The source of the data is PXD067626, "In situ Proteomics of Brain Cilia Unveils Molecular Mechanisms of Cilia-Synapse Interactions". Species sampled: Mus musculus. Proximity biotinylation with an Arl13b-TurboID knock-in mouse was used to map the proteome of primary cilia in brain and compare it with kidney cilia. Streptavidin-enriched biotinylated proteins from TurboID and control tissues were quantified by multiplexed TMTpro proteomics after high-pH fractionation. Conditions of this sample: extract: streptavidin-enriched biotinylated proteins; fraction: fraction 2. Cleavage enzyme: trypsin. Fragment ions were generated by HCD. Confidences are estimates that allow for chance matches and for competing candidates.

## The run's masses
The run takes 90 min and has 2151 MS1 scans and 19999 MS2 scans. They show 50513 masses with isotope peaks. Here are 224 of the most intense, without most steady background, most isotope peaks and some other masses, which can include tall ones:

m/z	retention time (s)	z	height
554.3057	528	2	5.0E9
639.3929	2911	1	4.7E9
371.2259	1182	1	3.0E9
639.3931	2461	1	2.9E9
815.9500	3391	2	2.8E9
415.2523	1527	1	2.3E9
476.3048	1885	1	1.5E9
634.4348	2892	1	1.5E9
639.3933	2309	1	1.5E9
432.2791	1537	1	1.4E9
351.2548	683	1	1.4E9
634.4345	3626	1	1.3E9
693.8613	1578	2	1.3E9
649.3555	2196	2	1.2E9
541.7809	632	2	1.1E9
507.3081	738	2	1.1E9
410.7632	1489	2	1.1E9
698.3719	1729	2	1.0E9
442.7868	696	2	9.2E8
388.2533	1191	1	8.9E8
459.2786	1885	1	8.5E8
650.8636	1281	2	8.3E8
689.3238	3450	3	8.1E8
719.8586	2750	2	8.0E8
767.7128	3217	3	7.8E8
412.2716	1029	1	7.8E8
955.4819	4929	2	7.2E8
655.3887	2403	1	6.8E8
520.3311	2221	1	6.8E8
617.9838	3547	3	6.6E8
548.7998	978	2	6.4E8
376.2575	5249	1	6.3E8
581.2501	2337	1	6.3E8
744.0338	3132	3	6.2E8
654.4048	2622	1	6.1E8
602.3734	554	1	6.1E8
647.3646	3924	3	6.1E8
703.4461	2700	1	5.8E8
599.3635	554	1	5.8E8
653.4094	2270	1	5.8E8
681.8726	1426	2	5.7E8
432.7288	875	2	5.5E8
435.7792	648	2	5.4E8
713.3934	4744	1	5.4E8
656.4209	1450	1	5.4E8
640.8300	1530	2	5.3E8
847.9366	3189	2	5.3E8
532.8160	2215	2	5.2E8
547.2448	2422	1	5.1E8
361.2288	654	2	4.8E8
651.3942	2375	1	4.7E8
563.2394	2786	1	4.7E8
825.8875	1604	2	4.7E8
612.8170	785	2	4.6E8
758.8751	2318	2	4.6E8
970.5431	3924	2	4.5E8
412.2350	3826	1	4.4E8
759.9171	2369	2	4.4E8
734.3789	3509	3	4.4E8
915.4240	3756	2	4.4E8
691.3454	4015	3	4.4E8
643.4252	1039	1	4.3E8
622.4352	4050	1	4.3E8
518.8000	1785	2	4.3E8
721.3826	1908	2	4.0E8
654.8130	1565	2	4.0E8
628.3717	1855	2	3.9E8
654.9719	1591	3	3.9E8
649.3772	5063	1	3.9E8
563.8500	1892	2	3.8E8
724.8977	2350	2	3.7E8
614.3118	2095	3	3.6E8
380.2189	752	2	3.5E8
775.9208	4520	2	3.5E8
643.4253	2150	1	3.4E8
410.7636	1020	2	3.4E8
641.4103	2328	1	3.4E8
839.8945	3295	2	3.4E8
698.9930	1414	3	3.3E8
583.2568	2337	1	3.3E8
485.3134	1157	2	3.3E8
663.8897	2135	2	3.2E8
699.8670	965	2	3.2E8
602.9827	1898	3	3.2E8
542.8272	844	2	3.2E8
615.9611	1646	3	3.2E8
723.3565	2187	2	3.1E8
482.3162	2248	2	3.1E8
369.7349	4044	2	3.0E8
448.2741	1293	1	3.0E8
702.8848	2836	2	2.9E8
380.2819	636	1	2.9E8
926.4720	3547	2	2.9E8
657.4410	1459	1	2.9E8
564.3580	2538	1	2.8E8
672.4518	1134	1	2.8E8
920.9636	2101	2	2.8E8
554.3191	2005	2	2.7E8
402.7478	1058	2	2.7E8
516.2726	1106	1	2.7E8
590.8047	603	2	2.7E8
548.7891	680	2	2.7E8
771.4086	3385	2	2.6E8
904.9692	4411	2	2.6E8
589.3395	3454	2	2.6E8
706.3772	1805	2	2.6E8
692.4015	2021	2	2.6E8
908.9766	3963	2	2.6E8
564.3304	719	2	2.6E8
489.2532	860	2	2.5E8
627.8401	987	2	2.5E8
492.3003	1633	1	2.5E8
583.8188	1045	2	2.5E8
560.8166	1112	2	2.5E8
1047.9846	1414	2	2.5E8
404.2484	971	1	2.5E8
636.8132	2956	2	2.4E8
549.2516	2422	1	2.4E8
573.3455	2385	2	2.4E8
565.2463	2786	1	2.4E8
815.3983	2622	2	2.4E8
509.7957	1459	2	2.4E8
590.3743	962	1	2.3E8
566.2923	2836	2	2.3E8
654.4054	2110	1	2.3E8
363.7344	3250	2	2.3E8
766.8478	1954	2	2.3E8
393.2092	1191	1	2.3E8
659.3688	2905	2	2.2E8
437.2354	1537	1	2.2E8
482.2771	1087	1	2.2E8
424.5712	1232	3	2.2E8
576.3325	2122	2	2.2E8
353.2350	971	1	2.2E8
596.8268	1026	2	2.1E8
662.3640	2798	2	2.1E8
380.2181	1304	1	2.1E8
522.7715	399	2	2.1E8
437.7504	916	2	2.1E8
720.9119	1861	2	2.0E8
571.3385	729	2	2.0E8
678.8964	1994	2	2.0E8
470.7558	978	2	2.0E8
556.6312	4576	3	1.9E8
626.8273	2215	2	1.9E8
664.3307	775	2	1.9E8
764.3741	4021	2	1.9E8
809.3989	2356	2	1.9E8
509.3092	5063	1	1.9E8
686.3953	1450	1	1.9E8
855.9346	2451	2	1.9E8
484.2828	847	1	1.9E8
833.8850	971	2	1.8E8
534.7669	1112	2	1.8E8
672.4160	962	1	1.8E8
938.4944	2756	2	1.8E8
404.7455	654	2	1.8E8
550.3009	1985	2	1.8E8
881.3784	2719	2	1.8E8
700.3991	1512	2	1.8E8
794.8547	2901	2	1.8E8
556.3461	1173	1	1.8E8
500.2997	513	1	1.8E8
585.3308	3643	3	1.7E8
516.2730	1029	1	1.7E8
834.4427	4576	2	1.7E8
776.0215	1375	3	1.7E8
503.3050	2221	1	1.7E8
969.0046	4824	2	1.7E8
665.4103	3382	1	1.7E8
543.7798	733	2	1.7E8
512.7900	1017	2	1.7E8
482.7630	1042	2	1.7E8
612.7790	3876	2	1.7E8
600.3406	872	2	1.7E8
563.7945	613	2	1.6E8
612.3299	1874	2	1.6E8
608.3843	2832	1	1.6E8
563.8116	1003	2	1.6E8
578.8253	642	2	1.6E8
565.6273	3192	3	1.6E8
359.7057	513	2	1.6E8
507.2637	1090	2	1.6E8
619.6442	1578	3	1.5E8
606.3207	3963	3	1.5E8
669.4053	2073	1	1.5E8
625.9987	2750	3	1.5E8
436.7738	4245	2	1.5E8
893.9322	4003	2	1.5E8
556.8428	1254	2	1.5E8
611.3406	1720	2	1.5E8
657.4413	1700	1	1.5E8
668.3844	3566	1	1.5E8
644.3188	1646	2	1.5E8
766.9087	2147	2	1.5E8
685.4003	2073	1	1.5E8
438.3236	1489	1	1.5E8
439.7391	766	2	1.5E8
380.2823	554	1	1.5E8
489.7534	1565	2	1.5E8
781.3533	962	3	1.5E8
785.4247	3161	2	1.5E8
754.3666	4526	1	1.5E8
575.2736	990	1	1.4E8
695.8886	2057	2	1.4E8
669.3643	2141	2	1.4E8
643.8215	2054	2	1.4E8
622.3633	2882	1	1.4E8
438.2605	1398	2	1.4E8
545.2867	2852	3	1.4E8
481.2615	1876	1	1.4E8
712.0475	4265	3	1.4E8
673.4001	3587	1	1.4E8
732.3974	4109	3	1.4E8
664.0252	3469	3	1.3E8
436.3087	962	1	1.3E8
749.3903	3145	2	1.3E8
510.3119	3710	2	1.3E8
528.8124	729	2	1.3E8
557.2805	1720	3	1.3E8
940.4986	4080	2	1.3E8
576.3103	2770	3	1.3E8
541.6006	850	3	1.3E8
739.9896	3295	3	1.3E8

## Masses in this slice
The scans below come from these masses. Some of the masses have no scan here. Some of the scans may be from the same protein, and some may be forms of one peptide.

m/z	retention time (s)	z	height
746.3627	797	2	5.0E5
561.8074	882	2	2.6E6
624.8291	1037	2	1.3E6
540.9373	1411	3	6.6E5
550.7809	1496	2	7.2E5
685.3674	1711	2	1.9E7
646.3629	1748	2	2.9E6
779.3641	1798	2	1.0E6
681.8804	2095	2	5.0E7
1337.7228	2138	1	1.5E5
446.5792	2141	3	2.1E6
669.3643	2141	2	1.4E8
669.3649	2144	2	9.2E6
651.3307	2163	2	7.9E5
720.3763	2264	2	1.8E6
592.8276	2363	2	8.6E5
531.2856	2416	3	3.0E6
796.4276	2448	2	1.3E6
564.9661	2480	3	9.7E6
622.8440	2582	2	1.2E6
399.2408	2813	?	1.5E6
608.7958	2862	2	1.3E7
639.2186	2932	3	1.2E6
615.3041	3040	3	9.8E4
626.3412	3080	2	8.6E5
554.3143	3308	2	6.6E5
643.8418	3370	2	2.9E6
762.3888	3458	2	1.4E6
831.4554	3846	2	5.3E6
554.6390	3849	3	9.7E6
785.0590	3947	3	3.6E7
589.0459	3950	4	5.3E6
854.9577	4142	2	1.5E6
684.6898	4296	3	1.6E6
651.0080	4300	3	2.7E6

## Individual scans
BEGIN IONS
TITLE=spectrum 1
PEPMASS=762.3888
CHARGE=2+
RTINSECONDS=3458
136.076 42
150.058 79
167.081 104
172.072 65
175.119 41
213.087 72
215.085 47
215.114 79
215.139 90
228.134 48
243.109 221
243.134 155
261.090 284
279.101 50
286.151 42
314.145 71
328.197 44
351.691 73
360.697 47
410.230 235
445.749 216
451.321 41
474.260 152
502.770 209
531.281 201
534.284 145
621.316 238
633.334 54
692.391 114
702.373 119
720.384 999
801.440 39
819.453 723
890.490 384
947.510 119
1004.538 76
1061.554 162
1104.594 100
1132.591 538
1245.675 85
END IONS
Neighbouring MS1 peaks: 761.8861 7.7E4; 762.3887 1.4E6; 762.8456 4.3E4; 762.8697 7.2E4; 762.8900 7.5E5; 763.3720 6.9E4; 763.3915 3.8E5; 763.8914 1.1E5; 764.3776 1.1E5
Peptide call: [TMTpro]-NDSVVAGGGAIEM
P(correct): 99%
From: T-complex protein 1 subunit eta (Cct7, P80313)
Fragment annotation: 150.06: y1; 172.07: int. GGG; 215.14: int. IE-CO; 228.13: int. VAG; 243.11: int. AGGG; 243.13: int. IE; 261.09: y2-H2O; 279.10: y2; 534.28: b2; 621.32: b3; 692.39: a4; 702.37: b4-H2O; 720.38: b4; 801.44: b5-H2O; 819.45: b5; 890.49: b6; 947.51: b7; 1004.54: b8; 1061.55: b9; 1104.59: a10; 1132.59: b10; 1245.68: b11

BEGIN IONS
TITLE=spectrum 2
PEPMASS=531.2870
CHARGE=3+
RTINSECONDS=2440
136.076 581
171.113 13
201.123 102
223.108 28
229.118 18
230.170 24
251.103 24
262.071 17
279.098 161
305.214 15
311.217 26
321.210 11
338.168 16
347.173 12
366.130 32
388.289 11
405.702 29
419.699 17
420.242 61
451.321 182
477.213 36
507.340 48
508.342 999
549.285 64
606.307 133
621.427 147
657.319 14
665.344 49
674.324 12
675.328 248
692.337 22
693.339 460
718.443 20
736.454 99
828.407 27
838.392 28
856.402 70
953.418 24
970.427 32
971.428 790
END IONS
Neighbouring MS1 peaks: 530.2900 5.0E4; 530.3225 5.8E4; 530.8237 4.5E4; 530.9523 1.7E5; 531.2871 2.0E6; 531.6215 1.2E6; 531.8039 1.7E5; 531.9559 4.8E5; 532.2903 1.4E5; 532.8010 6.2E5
Peptide call: [TMTpro]-DEGSYDLGK[TMTpro]
P(correct): 99%
From: Syndecan-4 (Sdc4, O35988)
Fragment annotation: 136.08: Y immonium; 171.11: int. LG; 201.12: int. DL-CO; 223.11: int. SY-CO; 229.12: int. DL; 251.10: int. SY; 279.10: int. YD; 305.21: intact tag; 311.22: y3²⁺; 366.13: int. SYD; 420.24: b1; 451.32: y1; 508.34: y2; 549.29: b2; 606.31: b3; 621.43: y3; 665.34: a4; 675.33: b4-H2O; 693.34: b4; 718.44: y4-H2O; 736.45: y4; 828.41: a5; 838.39: b5-H2O; 856.40: b5; 953.42: b6-H2O; 971.43: b6

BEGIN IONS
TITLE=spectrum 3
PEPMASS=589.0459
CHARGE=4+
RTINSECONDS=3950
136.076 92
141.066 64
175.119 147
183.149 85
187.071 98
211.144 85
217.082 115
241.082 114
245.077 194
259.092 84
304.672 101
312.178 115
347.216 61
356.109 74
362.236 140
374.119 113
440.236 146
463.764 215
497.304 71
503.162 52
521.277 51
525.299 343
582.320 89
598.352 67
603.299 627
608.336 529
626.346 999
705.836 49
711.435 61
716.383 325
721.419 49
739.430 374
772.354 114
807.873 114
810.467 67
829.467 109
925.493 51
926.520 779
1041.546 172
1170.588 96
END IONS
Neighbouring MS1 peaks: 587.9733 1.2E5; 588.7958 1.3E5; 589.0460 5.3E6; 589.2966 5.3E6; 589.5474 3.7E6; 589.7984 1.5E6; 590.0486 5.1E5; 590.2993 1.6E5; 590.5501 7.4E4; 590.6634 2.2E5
Peptide call: [TMTpro]-GYTLADEEEDPLIYQHR
P(correct): 99%
From: Serine/threonine-protein kinase mTOR (Mtor, Q9JLN9)
Fragment annotation: 136.08: Y immonium; 175.12: y1; 183.15: int. PL-CO; 187.07: int. AD; 211.14: int. PL; 217.08: int. DE-CO; 241.08: int. EE-H2O; 245.08: int. DE; 259.09: int. EE; 312.18: y2; 356.11: int. DEE-H2O; 362.24: b1; 374.12: int. DEE; 440.24: y3; 463.76: y7²⁺; 497.30: a2; 503.16: int. DEEE; 521.28: y8²⁺; 525.30: b2; 598.35: a3; 603.30: y4; 608.34: b3-H2O; 626.35: b3; 705.84: y11-H2O²⁺; 711.44: a4; 716.38: y5; 721.42: b4-H2O; 739.43: b4; 772.35: y12²⁺; 807.87: y13²⁺; 810.47: b5; 829.47: y6; 925.49: b6; 926.52: y7; 1041.55: y8; 1170.59: y9

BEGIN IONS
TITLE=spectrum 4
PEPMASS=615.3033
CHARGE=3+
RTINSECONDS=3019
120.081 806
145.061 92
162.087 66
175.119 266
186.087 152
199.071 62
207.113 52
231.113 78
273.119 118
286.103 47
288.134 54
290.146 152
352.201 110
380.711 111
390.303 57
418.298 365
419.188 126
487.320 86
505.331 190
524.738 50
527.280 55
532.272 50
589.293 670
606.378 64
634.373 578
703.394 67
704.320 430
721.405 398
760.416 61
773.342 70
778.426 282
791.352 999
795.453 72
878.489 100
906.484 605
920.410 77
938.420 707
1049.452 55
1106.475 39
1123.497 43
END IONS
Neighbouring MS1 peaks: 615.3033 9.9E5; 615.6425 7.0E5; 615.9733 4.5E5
Peptide call: [TMTpro]-ISESGQFSDGLEDR
P(correct): 99%
From: Transmembrane protein 163 (Tmem163, Q8C996)
Fragment annotation: 120.08: F immonium; 145.06: int. SG; 175.12: y1; 186.09: int. GQ; 273.12: y2-NH3; 290.15: y2; 390.30: a1; 418.30: b1; 419.19: y3; 487.32: b2-H2O; 505.33: b2; 524.74: y9-H2O²⁺; 532.27: y4; 589.29: y5; 606.38: a3; 634.37: b3; 703.39: b4-H2O; 704.32: y6; 721.41: b4; 760.42: b5-H2O; 773.34: y7-H2O; 778.43: b5; 791.35: y7; 878.49: a6; 906.48: b6; 920.41: y8-H2O; 938.42: y8; 1049.45: y9-NH3; 1106.48: y10-NH3; 1123.50: y10

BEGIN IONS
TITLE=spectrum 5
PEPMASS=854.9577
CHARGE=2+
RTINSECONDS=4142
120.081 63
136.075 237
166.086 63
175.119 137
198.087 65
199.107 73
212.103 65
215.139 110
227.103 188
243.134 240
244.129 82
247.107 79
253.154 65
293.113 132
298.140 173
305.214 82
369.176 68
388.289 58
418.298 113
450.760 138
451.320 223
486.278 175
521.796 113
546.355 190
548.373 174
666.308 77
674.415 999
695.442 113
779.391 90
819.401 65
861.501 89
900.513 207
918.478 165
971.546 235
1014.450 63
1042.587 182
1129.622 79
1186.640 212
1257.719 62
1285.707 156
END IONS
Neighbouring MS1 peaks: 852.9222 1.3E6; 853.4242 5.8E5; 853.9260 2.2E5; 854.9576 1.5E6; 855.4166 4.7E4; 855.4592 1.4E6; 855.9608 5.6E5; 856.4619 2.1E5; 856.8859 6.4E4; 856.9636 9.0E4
Peptide call: [TMTpro]-LQQPEAASGVLEY
P(correct): 99%
From: Serine/threonine-protein kinase mTOR (Mtor, Q9JLN9)
Fragment annotation: 136.08: Y immonium; 199.11: int. PE-CO; 215.14: int. LE-CO; 227.10: int. PE; 243.13: int. LE; 244.13: int. SGV; 293.11: y2-H2O; 298.14: int. PEA; 305.21: intact tag; 369.18: int. PEAA; 418.30: b1; 546.36: b2; 674.42: b3; 900.51: b5; 971.55: b6; 1042.59: b7; 1129.62: b8; 1186.64: b9; 1257.72: a10; 1285.71: b10

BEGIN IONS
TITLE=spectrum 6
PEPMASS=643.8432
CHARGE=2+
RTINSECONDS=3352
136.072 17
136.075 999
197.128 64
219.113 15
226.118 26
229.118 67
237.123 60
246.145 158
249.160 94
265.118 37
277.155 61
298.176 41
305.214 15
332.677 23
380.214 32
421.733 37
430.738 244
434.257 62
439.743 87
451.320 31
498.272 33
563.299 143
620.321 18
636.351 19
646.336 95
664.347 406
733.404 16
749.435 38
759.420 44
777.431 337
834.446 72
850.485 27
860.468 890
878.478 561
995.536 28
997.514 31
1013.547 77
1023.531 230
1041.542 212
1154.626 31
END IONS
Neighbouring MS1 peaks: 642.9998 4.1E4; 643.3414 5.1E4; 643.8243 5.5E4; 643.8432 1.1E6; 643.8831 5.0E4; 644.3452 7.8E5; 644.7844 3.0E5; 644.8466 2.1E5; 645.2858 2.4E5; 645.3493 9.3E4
Peptide call: [TMTpro]-EETLTYLN
P(correct): 99%
From: E3 ubiquitin-protein ligase RNF14 (Rnf14, Q9JI90) (or a close relative)
Fragment annotation: 136.08: Y immonium; 229.12: y2-NH3; 237.12: int. TY-CO; 246.15: y2; 249.16: int. YL-CO; 265.12: int. TY; 277.16: int. YL; 305.21: intact tag; 434.26: b1; 563.30: b2; 636.35: a3; 646.34: b3-H2O; 664.35: b3; 749.44: a4; 759.42: b4-H2O; 777.43: b4; 850.49: a5; 860.47: b5-H2O; 878.48: b5; 1013.55: a6; 1023.53: b6-H2O; 1041.54: b6; 1154.63: b7

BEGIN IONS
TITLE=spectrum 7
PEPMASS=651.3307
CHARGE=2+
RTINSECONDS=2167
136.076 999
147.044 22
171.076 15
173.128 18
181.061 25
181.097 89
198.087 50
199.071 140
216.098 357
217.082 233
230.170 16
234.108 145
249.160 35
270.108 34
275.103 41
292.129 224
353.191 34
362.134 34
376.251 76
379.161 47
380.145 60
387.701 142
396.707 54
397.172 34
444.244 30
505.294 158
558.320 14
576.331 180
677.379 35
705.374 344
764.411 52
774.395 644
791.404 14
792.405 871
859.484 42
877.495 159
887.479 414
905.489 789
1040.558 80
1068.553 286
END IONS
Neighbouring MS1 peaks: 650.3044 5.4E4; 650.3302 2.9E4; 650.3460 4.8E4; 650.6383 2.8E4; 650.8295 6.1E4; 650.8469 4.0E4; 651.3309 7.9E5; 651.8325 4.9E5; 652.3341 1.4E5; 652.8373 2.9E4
Peptide call: [TMTpro]-AEAESLYQS
P(correct): 99%
From: Keratin, type II cytoskeletal 1 (KRT1, P04264, Homo sapiens) (or a close relative), a common contaminant
Fragment annotation: 136.08: Y immonium; 216.10: y2-H2O; 217.08: y2-NH3; 234.11: y2; 292.13: int. YQ; 376.25: b1; 379.16: y3-H2O; 380.15: y3-NH3; 397.17: y3; 505.29: b2; 558.32: b3-H2O; 576.33: b3; 677.38: a4; 705.37: b4; 764.41: a5; 774.40: b5-H2O; 792.41: b5; 877.50: a6; 887.48: b6-H2O; 905.49: b6; 1040.56: a7; 1068.55: b7

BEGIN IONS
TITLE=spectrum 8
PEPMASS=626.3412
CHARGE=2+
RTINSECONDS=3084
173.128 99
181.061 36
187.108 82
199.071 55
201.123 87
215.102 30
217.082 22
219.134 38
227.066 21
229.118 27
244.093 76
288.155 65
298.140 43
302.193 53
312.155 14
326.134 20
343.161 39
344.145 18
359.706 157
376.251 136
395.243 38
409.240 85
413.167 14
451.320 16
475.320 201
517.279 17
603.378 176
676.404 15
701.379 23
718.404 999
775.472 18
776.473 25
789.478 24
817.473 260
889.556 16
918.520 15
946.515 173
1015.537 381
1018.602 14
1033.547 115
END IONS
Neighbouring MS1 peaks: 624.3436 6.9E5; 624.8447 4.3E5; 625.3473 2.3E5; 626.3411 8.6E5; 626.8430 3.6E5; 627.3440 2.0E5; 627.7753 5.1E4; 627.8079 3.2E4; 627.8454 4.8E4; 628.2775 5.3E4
Peptide call: [TMTpro]-AVQDVESLS
P(correct): 99%
From: E3 ubiquitin-protein ligase RNF14 (Rnf14, Q9JI90)
Fragment annotation: 187.11: int. DV-CO; 199.07: int. ES-H2O; 201.12: y2-H2O; 215.10: int. DV; 217.08: int. ES; 219.13: y2; 229.12: int. VE; 244.09: int. QD; 288.16: y3-H2O; 326.13: int. DVE-H2O; 343.16: int. VQD; 344.15: int. DVE; 376.25: b1; 475.32: b2; 603.38: b3; 701.38: b4-NH3; 718.40: b4; 789.48: a5; 817.47: b5; 918.52: a6; 946.52: b6; 1015.54: b7-H2O; 1033.55: b7

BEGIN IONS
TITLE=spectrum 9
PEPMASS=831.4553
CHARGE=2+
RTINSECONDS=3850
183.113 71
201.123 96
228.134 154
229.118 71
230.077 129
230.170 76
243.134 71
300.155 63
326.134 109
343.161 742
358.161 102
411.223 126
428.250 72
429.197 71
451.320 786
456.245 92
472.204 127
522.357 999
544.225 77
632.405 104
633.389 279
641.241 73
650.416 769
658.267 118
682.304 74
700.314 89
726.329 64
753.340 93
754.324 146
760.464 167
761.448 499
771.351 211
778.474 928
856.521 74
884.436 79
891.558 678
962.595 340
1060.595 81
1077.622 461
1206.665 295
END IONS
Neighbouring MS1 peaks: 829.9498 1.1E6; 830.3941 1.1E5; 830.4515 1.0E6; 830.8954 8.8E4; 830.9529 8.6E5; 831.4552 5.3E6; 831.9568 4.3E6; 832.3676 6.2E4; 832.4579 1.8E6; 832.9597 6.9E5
Peptide call: LNDLEDALQQAK[TMTpro]
P(correct): 99%
From: Keratin, type II cytoskeletal 1 (KRT1, P04264, Homo sapiens) (or a close relative), a common contaminant
Fragment annotation: 201.12: int. DL-CO; 228.13: b2; 229.12: int. DL; 230.08: int. ND; 243.13: int. LE; 300.16: int. DAL; 326.13: b3-NH3; 343.16: b3; 358.16: int. DLE; 428.25: a4; 429.20: int. LEDA; 451.32: y1; 456.25: b4; 472.20: int. NDLE; 522.36: y2; 632.41: y3-H2O; 633.39: y3-NH3; 650.42: y3; 682.30: b6-H2O; 700.31: b6; 753.34: b7-H2O; 754.32: b7-NH3; 760.46: y4-H2O; 761.45: y4-NH3; 771.35: b7; 778.47: y4; 884.44: b8; 891.56: y5; 962.60: y6; 1060.60: y7-NH3; 1077.62: y7; 1206.67: y8

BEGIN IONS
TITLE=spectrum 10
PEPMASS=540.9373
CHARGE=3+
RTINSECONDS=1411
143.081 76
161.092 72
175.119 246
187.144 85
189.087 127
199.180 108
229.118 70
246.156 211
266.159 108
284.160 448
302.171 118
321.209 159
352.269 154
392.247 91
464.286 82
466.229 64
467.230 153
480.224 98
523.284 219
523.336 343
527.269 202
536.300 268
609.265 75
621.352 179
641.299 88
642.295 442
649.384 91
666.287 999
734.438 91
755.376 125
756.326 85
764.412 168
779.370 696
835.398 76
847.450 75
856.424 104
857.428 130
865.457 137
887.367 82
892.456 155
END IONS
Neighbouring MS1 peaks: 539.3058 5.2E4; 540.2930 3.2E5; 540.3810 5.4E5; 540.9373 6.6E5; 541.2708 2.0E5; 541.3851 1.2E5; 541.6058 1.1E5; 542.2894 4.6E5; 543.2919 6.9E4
Peptide call: [TMTpro]-TSAGIMDHEEAR
P(correct): 90%
From: Small ribosomal subunit protein uS8 (Rps15a, P62245)
Fragment annotation: 175.12: y1; 246.16: y2; 621.35: b4; 641.30: y5; 734.44: b5; 756.33: y6; 887.37: y7

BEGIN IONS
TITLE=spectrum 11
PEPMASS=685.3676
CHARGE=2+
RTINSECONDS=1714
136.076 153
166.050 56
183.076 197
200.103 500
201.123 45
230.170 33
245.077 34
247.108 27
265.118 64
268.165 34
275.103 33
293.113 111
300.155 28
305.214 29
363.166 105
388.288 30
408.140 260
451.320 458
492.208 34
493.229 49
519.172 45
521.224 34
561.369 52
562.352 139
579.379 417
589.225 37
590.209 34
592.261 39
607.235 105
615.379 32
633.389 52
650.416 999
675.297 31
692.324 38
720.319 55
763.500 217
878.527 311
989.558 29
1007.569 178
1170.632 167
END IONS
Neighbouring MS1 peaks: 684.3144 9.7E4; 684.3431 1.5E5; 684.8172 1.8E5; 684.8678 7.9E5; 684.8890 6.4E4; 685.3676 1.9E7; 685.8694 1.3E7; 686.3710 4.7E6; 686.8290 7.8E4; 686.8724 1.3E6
Peptide call: AQYEDIAQK[TMTpro]
P(correct): 99%
From: Keratin, type II cytoskeletal 1 (KRT1, P04264, Homo sapiens) (or a close relative), a common contaminant
Fragment annotation: 136.08: Y immonium; 183.08: b2-NH3; 200.10: b2; 245.08: int. ED; 265.12: int. YE-CO; 275.10: int. YE-H2O; 293.11: int. YE; 300.16: int. DIA; 305.21: intact tag; 363.17: b3; 408.14: int. YED; 451.32: y1; 492.21: b4; 521.22: int. YEDI; 561.37: y2-H2O; 562.35: y2-NH3; 579.38: y2; 589.23: b5-H2O; 590.21: b5-NH3; 607.24: b5; 633.39: y3-NH3; 650.42: y3; 692.32: a6; 720.32: b6; 763.50: y4; 878.53: y5; 989.56: y6-H2O; 1007.57: y6; 1170.63: y7

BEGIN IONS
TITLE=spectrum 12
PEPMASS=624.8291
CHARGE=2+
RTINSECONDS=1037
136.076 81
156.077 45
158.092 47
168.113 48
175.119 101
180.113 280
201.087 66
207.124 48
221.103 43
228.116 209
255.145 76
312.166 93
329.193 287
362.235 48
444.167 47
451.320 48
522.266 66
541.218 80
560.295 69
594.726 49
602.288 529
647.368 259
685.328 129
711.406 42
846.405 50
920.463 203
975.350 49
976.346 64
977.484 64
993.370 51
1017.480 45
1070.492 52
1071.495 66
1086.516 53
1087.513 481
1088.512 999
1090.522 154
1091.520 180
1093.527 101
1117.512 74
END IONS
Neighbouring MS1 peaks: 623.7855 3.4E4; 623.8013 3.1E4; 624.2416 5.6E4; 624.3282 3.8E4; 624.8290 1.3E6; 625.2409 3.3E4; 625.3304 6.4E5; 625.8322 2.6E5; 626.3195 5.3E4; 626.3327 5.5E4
Peptide call: [TMTpro]-GLGDSGEGPR
P(correct): 99%
From: Aspartate beta-hydroxylase domain-containing protein 1 (Asphd1, Q2TA57)
Fragment annotation: 158.09: y1-NH3; 175.12: y1; 255.15: y2-NH3; 312.17: y3-NH3; 329.19: y3; 362.24: b1; 602.29: y6; 647.37: b4; 920.46: b7; 977.48: b8

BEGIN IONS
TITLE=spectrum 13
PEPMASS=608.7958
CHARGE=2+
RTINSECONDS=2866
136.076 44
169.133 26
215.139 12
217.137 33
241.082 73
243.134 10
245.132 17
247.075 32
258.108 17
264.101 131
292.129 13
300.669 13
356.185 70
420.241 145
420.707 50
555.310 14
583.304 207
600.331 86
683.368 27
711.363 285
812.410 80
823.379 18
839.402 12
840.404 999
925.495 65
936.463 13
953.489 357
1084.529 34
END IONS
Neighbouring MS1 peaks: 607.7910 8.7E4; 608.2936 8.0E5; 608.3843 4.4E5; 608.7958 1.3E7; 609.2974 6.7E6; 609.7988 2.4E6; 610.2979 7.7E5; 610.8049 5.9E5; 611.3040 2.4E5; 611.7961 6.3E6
Peptide call: [TMTpro]-DYQELMN
P(correct): 99%
From: Keratin, type II cytoskeletal 1 (KRT1, P04264, Homo sapiens) (or a close relative), a common contaminant
Fragment annotation: 136.08: Y immonium; 215.14: int. EL-CO; 217.14: int. LM-CO; 243.13: int. EL; 245.13: int. LM; 247.08: y2-NH3; 258.11: int. QE; 264.10: y2; 292.13: int. YQ; 420.24: b1; 555.31: a2; 583.30: b2; 683.37: a3; 711.36: b3; 812.41: a4; 823.38: b4-NH3; 840.40: b4; 925.50: a5; 936.46: b5-NH3; 953.49: b5; 1084.53: b6

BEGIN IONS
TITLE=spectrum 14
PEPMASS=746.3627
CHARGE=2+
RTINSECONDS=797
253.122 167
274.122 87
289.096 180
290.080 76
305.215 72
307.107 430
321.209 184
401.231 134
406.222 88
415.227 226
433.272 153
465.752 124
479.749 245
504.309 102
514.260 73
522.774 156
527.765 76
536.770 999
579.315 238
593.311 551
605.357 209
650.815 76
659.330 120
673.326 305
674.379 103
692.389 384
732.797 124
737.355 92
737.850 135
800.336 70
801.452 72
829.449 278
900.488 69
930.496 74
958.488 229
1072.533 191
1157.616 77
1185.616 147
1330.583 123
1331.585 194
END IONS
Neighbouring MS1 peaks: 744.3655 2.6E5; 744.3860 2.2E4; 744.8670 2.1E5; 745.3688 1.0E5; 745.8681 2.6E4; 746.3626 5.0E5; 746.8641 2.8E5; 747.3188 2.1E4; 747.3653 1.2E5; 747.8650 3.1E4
Peptide call: [TMTpro]-QATSHENLC[Carbamidomethyl]Q
P(correct): 99%
From: Serine/threonine-protein kinase mTOR (Mtor, Q9JLN9)
Fragment annotation: 274.12: int. LC[Carbamidomethyl]; 289.10: y2-H2O; 290.08: y2-NH3; 305.22: intact tag; 307.11: y2; 406.22: b5-H2O²⁺; 415.23: b5²⁺; 433.27: b1; 479.75: b6²⁺; 504.31: b2; 527.77: b7-H2O²⁺; 536.77: b7²⁺; 593.31: b8²⁺; 605.36: b3; 673.33: b9²⁺; 674.38: b4-H2O; 692.39: b4; 737.36: prec-H2O²⁺; 737.85: prec-NH3²⁺; 800.34: y6; 801.45: a5; 829.45: b5; 930.50: a6; 958.49: b6; 1072.53: b7; 1157.62: a8; 1185.62: b8

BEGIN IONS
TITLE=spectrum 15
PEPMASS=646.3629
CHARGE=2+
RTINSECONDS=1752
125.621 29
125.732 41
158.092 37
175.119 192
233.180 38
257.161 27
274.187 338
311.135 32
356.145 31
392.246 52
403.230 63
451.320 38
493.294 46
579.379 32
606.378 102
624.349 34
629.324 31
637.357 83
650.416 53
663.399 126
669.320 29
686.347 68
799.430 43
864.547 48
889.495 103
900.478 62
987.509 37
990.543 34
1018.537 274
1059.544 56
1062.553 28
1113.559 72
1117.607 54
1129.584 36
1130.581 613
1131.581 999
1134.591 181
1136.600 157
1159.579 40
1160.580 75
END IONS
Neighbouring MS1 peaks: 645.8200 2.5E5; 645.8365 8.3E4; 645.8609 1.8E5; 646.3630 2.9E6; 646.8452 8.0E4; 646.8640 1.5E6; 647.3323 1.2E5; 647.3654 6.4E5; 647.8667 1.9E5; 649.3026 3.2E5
Peptide call: [TMTpro]-STLGPEEVR
P(correct): 99%
From: HEAT repeat-containing protein 5B (Heatr5b, Q8C547)
Fragment annotation: 158.09: y1-NH3; 175.12: y1; 257.16: y2-NH3; 274.19: y2; 356.15: int. PEE; 392.25: b1; 403.23: y3; 493.29: b2; 606.38: b3; 629.32: y5; 637.36: prec-H2O²⁺; 663.40: b4; 669.32: y6-NH3; 686.35: y6; 799.43: y7; 889.50: b6; 900.48: y8; 990.54: a7; 1018.54: b7; 1117.61: b8

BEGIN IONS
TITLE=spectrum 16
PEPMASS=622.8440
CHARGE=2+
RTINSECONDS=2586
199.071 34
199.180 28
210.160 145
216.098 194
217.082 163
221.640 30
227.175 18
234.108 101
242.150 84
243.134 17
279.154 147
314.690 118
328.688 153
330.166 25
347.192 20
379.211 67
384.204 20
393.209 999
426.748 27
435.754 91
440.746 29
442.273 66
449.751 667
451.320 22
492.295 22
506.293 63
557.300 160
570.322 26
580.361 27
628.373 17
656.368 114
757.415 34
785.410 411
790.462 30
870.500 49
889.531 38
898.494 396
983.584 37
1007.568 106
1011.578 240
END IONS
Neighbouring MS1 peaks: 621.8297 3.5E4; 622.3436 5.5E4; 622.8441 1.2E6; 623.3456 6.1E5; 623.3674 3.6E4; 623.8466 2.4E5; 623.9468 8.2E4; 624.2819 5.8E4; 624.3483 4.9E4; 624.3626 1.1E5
Peptide call: [TMTpro]-HDVELLQS
P(correct): 99%
From: Aspartate beta-hydroxylase domain-containing protein 1 (Asphd1, Q2TA57)
Fragment annotation: 199.18: int. LL-CO; 216.10: y2-H2O; 217.08: y2-NH3; 227.18: int. LL; 234.11: y2; 242.15: int. LQ; 243.13: int. EL; 330.17: y3-NH3; 347.19: y3; 384.20: b4-H2O²⁺; 393.21: b4²⁺; 440.75: b5-H2O²⁺; 442.27: b1; 449.75: b5²⁺; 506.29: b6²⁺; 557.30: b2; 570.32: b7²⁺; 628.37: a3; 656.37: b3; 757.42: a4; 785.41: b4; 870.50: a5; 898.49: b5; 983.58: a6; 1011.58: b6

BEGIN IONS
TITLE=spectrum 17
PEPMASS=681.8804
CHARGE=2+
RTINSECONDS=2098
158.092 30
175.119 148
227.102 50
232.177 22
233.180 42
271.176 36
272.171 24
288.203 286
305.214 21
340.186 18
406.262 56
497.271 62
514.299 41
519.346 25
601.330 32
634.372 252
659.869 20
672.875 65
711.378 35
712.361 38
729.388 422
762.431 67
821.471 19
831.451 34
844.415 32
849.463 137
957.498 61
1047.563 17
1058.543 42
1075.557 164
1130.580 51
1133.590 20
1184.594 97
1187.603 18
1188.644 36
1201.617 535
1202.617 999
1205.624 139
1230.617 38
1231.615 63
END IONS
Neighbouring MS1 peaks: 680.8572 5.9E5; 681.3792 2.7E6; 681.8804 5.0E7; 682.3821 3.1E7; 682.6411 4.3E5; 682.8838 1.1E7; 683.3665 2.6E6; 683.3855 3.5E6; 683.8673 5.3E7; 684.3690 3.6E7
Peptide call: [TMTpro]-TLDQSPELR
P(correct): 99%
From: Serine/threonine-protein kinase mTOR (Mtor, Q9JLN9)
Fragment annotation: 158.09: y1-NH3; 175.12: y1; 227.10: int. PE; 271.18: y2-NH3; 288.20: y2; 305.21: intact tag; 340.19: int. PEL; 406.26: b1; 497.27: y4-NH3; 514.30: y4; 519.35: b2; 601.33: y5; 634.37: b3; 672.88: prec-H2O²⁺; 711.38: y6-H2O; 712.36: y6-NH3; 729.39: y6; 762.43: b4; 821.47: a5; 831.45: b5-H2O; 844.42: y7; 849.46: b5; 957.50: y8; 1047.56: a7; 1075.56: b7; 1188.64: b8

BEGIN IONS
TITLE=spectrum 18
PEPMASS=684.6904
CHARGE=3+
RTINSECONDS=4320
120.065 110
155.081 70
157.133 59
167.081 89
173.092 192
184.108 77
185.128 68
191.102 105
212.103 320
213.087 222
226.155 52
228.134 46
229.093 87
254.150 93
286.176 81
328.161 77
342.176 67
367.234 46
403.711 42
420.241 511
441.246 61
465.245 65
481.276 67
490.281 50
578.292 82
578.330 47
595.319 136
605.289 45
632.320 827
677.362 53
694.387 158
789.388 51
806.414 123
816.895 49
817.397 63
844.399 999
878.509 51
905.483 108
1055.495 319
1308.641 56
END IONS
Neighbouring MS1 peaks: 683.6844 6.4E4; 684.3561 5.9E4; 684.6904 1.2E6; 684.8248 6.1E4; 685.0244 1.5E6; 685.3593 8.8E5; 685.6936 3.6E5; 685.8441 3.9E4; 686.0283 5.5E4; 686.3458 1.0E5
Peptide call: [TMTpro]-DPDPDPNPGVINNVLAT
P(correct): 90%
From: Serine/threonine-protein kinase mTOR (Mtor, Q9JLN9)
Fragment annotation: 120.07: y1; 155.08: int. PG; 157.13: int. LA-CO; 173.09: y2-H2O; 184.11: int. PN-CO; 185.13: int. LA; 191.10: y2; 212.10: int. PN; 213.09: int. PD; 228.13: int. IN; 229.09: int. NN; 254.15: int. PGV; 286.18: y3-H2O; 328.16: int. NNV; 342.18: int. INN; 367.23: int. PGVI; 420.24: b1; 441.25: int. VINN; 465.25: int. PNPGV; 481.28: int. PGVIN; 578.33: int. PNPGVI; 595.32: int. PGVINN; 632.32: b3; 844.40: b5; 1055.50: b7; 1308.64: b10

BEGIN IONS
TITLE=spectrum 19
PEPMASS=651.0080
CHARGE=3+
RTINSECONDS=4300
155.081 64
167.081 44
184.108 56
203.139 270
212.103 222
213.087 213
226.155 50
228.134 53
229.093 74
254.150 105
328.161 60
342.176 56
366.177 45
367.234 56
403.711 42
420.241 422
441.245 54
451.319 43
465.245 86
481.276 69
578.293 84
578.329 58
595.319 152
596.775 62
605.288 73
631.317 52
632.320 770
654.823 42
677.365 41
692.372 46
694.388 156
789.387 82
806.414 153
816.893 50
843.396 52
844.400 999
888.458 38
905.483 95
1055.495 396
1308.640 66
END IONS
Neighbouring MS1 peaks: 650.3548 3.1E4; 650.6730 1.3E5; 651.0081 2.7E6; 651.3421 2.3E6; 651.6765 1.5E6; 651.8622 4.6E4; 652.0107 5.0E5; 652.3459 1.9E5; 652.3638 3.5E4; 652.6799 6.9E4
Against scan 18, this peptide measures about 101.05 Da lighter. The peaks in common include scan 18's b1, b3, b5, b7 and b10.
Peptide call: [TMTpro]-DPDPDPNPGVINNVLA
P(correct): 90%
From: Serine/threonine-protein kinase mTOR (Mtor, Q9JLN9)
Fragment annotation: 155.08: int. PG; 184.11: int. PN-CO; 203.14: y2; 212.10: int. PN; 213.09: int. PD; 228.13: int. IN; 229.09: int. NN; 254.15: int. PGV; 328.16: int. NNV; 342.18: int. INN; 366.18: int. PNPG; 367.23: int. PGVI; 420.24: b1; 441.25: int. VINN; 465.25: int. PNPGV; 481.28: int. PGVIN; 578.33: int. PNPGVI; 595.32: int. PGVINN; 632.32: b3; 844.40: b5; 1055.50: b7; 1308.64: b10

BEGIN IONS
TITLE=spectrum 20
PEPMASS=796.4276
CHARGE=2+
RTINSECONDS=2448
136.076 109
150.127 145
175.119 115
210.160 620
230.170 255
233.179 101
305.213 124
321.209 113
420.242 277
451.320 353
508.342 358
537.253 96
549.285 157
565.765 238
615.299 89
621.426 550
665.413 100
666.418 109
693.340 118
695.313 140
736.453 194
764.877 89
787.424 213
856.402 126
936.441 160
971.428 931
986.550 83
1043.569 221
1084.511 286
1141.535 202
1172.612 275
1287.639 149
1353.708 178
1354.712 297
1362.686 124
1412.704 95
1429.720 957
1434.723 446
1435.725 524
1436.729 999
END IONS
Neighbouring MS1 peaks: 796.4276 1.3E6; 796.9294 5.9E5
Same neutral mass as scan 2, at another charge and at about the same time. The peaks in common include scan 2's b2, b4, b5, b6, y1, y2, y3 and y4.
Peptide call: [TMTpro]-DEGSYDLGK[TMTpro]
P(correct): 99%
From: Syndecan-4 (Sdc4, O35988)
Fragment annotation: 136.08: Y immonium; 305.21: intact tag; 420.24: b1; 451.32: y1; 508.34: y2; 549.29: b2; 621.43: y3; 693.34: b4; 736.45: y4; 787.42: prec-H2O²⁺; 856.40: b5; 971.43: b6; 986.55: y6; 1043.57: y7; 1084.51: b7; 1141.54: b8; 1172.61: y8

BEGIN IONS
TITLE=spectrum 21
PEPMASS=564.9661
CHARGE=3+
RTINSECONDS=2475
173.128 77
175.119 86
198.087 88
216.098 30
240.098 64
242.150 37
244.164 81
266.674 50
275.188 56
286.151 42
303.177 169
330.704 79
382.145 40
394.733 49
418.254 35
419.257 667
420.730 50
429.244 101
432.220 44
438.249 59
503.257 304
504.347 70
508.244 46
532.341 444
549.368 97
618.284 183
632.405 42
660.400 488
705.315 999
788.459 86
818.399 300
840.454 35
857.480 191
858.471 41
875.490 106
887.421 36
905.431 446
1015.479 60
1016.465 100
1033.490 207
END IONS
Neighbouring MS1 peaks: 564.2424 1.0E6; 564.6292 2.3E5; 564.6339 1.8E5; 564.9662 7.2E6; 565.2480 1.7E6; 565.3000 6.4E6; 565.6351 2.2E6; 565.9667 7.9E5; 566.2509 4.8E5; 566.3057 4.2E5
Peptide call: [TMTpro]-NLQQSISDAEQR
P(correct): 99%
From: Keratin, type II cytoskeletal 1 (KRT1, P04264, Homo sapiens) (or a close relative), a common contaminant
Fragment annotation: 175.12: y1; 198.09: int. QS-H2O; 216.10: int. QS; 242.15: int. LQ; 286.15: y2-NH3; 303.18: y2; 419.26: b1; 432.22: y3; 503.26: y4; 504.35: a2; 508.24: y9-H2O²⁺; 532.34: b2; 618.28: y5; 632.41: a3; 660.40: b3; 705.32: y6; 788.46: b4; 818.40: y7; 857.48: b5-H2O; 858.47: b5-NH3; 875.49: b5; 887.42: y8-H2O; 905.43: y8; 1015.48: y9-H2O; 1016.47: y9-NH3; 1033.49: y9

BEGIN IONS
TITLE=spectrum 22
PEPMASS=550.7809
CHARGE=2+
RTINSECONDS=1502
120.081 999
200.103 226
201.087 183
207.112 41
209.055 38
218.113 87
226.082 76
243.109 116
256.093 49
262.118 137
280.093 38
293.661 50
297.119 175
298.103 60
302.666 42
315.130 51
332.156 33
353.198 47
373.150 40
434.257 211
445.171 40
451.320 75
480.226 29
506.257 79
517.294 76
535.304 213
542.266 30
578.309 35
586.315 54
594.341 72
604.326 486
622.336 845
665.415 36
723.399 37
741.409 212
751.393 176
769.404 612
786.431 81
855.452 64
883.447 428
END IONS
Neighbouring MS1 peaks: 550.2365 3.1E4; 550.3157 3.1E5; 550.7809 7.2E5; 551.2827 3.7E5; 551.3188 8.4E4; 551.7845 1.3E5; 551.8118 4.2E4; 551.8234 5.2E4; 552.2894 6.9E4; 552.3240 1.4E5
Peptide call: [TMTpro]-ETSFNQA
P(correct): 98%
From: Serine/threonine-protein kinase mTOR (Mtor, Q9JLN9)
Fragment annotation: 120.08: F immonium; 200.10: y2-H2O; 201.09: y2-NH3; 218.11: y2; 243.11: int. NQ; 262.12: int. FN; 315.13: y3-NH3; 332.16: y3; 434.26: b1; 517.29: b2-H2O; 535.30: b2; 542.27: prec-NH3²⁺; 594.34: a3; 604.33: b3-H2O; 622.34: b3; 741.41: a4; 751.39: b4-H2O; 769.40: b4; 855.45: a5; 883.45: b5

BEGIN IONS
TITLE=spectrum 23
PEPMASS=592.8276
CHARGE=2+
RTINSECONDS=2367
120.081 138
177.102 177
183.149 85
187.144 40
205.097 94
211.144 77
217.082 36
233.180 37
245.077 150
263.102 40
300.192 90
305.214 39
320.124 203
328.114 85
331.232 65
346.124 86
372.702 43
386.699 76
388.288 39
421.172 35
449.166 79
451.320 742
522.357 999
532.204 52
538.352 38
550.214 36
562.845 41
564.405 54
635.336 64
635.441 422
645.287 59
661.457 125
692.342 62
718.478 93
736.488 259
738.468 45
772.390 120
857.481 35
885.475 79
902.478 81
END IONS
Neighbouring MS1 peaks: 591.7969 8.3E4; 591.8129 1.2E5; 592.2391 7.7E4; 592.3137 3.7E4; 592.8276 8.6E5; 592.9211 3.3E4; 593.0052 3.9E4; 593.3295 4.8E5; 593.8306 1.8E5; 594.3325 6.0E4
Peptide call: GFDETLAK[TMTpro]
P(correct): 99%
From: Serine/threonine-protein kinase mTOR (Mtor, Q9JLN9)
Fragment annotation: 120.08: F immonium; 177.10: a2; 205.10: b2; 217.08: int. DE-CO; 245.08: int. DE; 263.10: int. FD; 305.21: intact tag; 320.12: b3; 328.11: int. DET-H2O; 346.12: int. DET; 421.17: a4; 449.17: b4; 451.32: y1; 522.36: y2; 532.20: b5-H2O; 550.21: b5; 635.44: y3; 645.29: b6-H2O; 718.48: y4-H2O; 736.49: y4

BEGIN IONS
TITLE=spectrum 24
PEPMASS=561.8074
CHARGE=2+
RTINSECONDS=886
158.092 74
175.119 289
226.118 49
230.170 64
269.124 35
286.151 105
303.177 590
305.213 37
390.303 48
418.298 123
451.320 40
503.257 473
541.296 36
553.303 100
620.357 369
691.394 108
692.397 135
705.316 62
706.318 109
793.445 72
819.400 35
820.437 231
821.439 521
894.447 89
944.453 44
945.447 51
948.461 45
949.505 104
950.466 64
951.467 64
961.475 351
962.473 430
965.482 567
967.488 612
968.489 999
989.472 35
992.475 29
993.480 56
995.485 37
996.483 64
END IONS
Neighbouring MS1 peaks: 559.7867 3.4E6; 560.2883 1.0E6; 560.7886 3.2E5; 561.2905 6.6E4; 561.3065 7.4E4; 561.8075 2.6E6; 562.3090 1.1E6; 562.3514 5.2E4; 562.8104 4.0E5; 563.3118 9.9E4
Compared with scan 21, the neutral mass is about 570.28 Da lighter. The peaks in common include scan 21's y1, y2, y4 and y6.
Peptide call: [TMTpro]-ISDAEQR
P(correct): 95%
From: Keratin, type II cytoskeletal 1 (KRT1, P04264, Homo sapiens) (or a close relative), a common contaminant
Fragment annotation: 158.09: y1-NH3; 175.12: y1; 286.15: y2-NH3; 303.18: y2; 305.21: intact tag; 390.30: a1; 418.30: b1; 503.26: y4; 620.36: b3; 691.39: b4; 705.32: y6; 820.44: b5

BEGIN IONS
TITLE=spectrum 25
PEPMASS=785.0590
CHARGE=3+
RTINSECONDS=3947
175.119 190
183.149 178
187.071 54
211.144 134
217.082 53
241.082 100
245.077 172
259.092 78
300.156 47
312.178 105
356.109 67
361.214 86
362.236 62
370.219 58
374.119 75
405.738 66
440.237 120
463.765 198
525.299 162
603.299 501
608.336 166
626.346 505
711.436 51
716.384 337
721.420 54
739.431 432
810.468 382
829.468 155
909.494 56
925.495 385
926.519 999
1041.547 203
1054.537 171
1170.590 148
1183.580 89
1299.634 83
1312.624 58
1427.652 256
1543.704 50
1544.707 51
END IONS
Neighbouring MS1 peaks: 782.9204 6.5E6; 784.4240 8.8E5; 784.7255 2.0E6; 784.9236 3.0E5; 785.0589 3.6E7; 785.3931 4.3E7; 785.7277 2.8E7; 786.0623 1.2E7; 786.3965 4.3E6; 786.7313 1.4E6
Same neutral mass as scan 3, at another charge and at about the same time. Shared peaks include that scan's y3, y4, y5, y6, y7, y7²⁺, y8 and y9.
Peptide call: [TMTpro]-GYTLADEEEDPLIYQHR
P(correct): 99%
From: Serine/threonine-protein kinase mTOR (Mtor, Q9JLN9)
Fragment annotation: 175.12: y1; 183.15: int. PL-CO; 187.07: int. AD; 211.14: int. PL; 217.08: int. DE-CO; 241.08: int. EE-H2O; 245.08: int. DE; 259.09: int. EE; 300.16: int. LAD; 312.18: y2; 356.11: int. DEE-H2O; 362.24: b1; 374.12: int. DEE; 440.24: y3; 463.77: y7²⁺; 525.30: b2; 603.30: y4; 608.34: b3-H2O; 626.35: b3; 711.44: a4; 716.38: y5; 721.42: b4-H2O; 739.43: b4; 810.47: b5; 829.47: y6; 909.49: y7-NH3; 925.50: b6; 926.52: y7; 1041.55: y8; 1054.54: b7; 1170.59: y9; 1183.58: b8; 1299.63: y10; 1312.62: b9; 1427.65: b10; 1543.70: y12; 1544.71: y12 isotope

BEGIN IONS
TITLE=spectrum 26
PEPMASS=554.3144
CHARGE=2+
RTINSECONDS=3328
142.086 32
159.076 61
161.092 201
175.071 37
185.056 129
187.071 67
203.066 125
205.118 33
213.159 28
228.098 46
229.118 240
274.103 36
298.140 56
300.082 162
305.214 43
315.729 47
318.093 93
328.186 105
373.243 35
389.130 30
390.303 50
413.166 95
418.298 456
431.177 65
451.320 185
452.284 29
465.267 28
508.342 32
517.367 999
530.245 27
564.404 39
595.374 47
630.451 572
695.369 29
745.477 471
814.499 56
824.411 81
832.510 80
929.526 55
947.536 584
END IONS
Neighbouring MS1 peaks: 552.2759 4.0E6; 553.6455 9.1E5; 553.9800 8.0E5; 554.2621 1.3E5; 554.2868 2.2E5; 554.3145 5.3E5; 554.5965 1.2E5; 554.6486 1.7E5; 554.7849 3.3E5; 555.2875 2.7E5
Peptide call: [TMTpro]-IVLDSDAA
P(correct): 99%
From: 1,4-alpha-glucan-branching enzyme (Gbe1, Q9D6Y9)
Fragment annotation: 159.08: int. DA-CO; 161.09: y2; 175.07: int. DS-CO; 185.06: int. DS-H2O; 187.07: int. DA; 203.07: int. DS; 213.16: int. VL; 229.12: int. LD; 274.10: int. SDA; 300.08: int. DSD-H2O; 305.21: intact tag; 318.09: int. DSD; 328.19: int. VLD; 389.13: int. DSDA; 390.30: a1; 418.30: b1; 431.18: int. LDSD; 517.37: b2; 630.45: b3; 745.48: b4; 814.50: b5-H2O; 832.51: b5; 929.53: b6-H2O; 947.54: b6

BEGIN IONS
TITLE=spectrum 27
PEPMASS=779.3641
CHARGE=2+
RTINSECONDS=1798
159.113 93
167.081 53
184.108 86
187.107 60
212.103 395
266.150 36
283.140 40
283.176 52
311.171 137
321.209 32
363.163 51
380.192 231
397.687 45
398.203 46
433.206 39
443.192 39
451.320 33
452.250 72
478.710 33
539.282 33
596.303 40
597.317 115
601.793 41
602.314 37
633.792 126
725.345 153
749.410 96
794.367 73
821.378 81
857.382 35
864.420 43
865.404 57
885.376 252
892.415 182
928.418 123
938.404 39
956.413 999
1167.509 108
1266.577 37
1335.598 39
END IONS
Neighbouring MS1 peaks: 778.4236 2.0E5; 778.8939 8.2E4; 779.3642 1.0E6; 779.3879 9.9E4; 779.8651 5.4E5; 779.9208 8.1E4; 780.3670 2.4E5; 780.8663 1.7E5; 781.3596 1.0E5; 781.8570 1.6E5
Peptide call: [TMTpro]-M[Oxidation]SGEC[Carbamidomethyl]APNVSVS
P(correct): 99%
From: Keratin, type II cytoskeletal 1 (KRT1, P04264, Homo sapiens) (or a close relative), a common contaminant
Fragment annotation: 184.11: int. PN-CO; 187.11: y2-H2O; 212.10: int. PN; 283.14: int. APN; 311.17: int. PNV; 398.20: int. PNVS; 452.25: b1; 539.28: b2; 596.30: b3; 602.31: y6; 725.35: b4; 821.38: b5-CH4SO; 857.38: a5; 885.38: b5; 892.42: b6-CH4SO; 928.42: a6; 938.40: b6-H2O; 956.41: b6; 1167.51: b8; 1266.58: b9; 1335.60: b10-H2O

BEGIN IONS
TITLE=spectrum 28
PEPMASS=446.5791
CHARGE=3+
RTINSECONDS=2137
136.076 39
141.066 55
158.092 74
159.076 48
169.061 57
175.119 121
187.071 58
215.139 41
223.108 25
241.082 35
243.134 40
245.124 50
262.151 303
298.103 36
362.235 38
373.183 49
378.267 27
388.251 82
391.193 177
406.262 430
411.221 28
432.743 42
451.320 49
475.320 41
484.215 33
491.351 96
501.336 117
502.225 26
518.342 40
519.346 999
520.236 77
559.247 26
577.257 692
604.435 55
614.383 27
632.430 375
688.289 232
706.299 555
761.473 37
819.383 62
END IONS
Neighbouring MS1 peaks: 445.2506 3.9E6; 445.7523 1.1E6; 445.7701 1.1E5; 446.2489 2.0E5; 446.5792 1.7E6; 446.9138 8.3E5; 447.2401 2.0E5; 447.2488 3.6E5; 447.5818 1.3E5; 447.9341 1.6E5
Peptide call: [TMTpro]-TLLEGEESR
P(correct): 99%
From: Keratin, type II cytoskeletal 1 (KRT1, P04264, Homo sapiens) (or a close relative), a common contaminant
Fragment annotation: 158.09: y1-NH3; 159.08: int. EG-CO; 169.06: int. EG-H2O; 175.12: y1; 187.07: int. EG; 215.14: int. LE-CO; 243.13: int. LE; 245.12: y2-NH3; 262.15: y2; 373.18: y3-H2O; 378.27: a1; 391.19: y3; 406.26: b1; 491.35: a2; 501.34: b2-H2O; 502.23: y4-H2O; 519.35: b2; 520.24: y4; 559.25: y5-H2O; 577.26: y5; 604.44: a3; 632.43: b3; 688.29: y6-H2O; 706.30: y6; 761.47: b4; 819.38: y7

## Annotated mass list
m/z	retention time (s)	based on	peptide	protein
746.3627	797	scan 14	[TMTpro]-QATSHENLC[Carbamidomethyl]Q	Mtor
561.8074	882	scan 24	[TMTpro]-ISDAEQR	KRT1 of Homo sapiens (or a close relative), a contaminant
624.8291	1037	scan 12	[TMTpro]-GLGDSGEGPR	Asphd1
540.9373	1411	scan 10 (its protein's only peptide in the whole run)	[TMTpro]-TSAGIMDHEEAR	Rps15a (rests on one peptide)
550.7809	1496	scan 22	[TMTpro]-ETSFNQA	Mtor
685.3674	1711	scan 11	AQYEDIAQK[TMTpro]	KRT1 of Homo sapiens (or a close relative), a contaminant
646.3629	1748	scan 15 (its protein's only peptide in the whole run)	[TMTpro]-STLGPEEVR	Heatr5b (rests on one peptide)
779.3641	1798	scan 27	[TMTpro]-M[Oxidation]SGEC[Carbamidomethyl]APNVSVS	KRT1 of Homo sapiens (or a close relative), a contaminant
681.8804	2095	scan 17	[TMTpro]-TLDQSPELR	Mtor
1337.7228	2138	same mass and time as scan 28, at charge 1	[TMTpro]-TLLEGEESR	KRT1 of Homo sapiens (or a close relative), a contaminant
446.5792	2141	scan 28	[TMTpro]-TLLEGEESR	KRT1 of Homo sapiens (or a close relative), a contaminant
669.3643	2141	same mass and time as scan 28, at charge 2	[TMTpro]-TLLEGEESR	KRT1 of Homo sapiens (or a close relative), a contaminant
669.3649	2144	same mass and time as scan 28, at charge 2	[TMTpro]-TLLEGEESR	KRT1 of Homo sapiens (or a close relative), a contaminant
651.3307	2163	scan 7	[TMTpro]-AEAESLYQS	KRT1 of Homo sapiens (or a close relative), a contaminant
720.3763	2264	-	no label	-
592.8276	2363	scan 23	GFDETLAK[TMTpro]	Mtor
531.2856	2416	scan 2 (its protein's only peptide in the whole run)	[TMTpro]-DEGSYDLGK[TMTpro]	Sdc4 (rests on one peptide)
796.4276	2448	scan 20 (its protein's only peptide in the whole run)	[TMTpro]-DEGSYDLGK[TMTpro]	Sdc4 (rests on one peptide)
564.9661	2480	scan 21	[TMTpro]-NLQQSISDAEQR	KRT1 of Homo sapiens (or a close relative), a contaminant
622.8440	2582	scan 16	[TMTpro]-HDVELLQS	Asphd1
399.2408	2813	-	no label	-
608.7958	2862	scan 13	[TMTpro]-DYQELMN	KRT1 of Homo sapiens (or a close relative), a contaminant
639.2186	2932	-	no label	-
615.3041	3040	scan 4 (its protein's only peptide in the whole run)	[TMTpro]-ISESGQFSDGLEDR	Tmem163 (rests on one peptide)
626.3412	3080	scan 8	[TMTpro]-AVQDVESLS	Rnf14
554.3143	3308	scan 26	[TMTpro]-IVLDSDAA	Gbe1
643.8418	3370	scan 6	[TMTpro]-EETLTYLN	Rnf14 (or a close relative)
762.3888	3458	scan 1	[TMTpro]-NDSVVAGGGAIEM	Cct7
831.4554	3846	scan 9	LNDLEDALQQAK[TMTpro]	KRT1 of Homo sapiens (or a close relative), a contaminant
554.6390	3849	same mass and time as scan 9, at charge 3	LNDLEDALQQAK[TMTpro]	KRT1 of Homo sapiens (or a close relative), a contaminant
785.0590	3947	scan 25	[TMTpro]-GYTLADEEEDPLIYQHR	Mtor
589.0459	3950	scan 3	[TMTpro]-GYTLADEEEDPLIYQHR	Mtor
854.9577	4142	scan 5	[TMTpro]-LQQPEAASGVLEY	Mtor
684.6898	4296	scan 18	[TMTpro]-DPDPDPNPGVINNVLAT	Mtor
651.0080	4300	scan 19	[TMTpro]-DPDPDPNPGVINNVLA	Mtor

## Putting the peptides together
- Scans 3, 5, 14, 17, 18, 19, 22, 23 and 25: 8 peptides of Serine/threonine-protein kinase mTOR (Mtor, Q9JLN9). These scans cover residues 244-251, 785-801, 1162-1170, 1219-1235, 1423-1435, 2067-2073 and 2531-2540 of its 2549 residues.
- Scans 6 and 8: 2 peptides of E3 ubiquitin-protein ligase RNF14 (Rnf14, Q9JI90). These scans cover residues 132-139 and 188-196 of its 485 residues. 1 of the peptides could also come from a close relative.
- Scans 7, 9, 11, 13, 21, 24, 27 and 28: 8 peptides of Keratin, type II cytoskeletal 1 (KRT1, P04264, Homo sapiens), a common contaminant. These scans cover residues 356-364, 367-375, 421-432, 444-455, 464-470 and 484-504 of its 644 residues. 1 of the peptides could also come from a close relative.
- Scans 12 and 16: 2 peptides of Aspartate beta-hydroxylase domain-containing protein 1 (Asphd1, Q2TA57). These scans cover residues 102-111 and 178-185 of its 360 residues.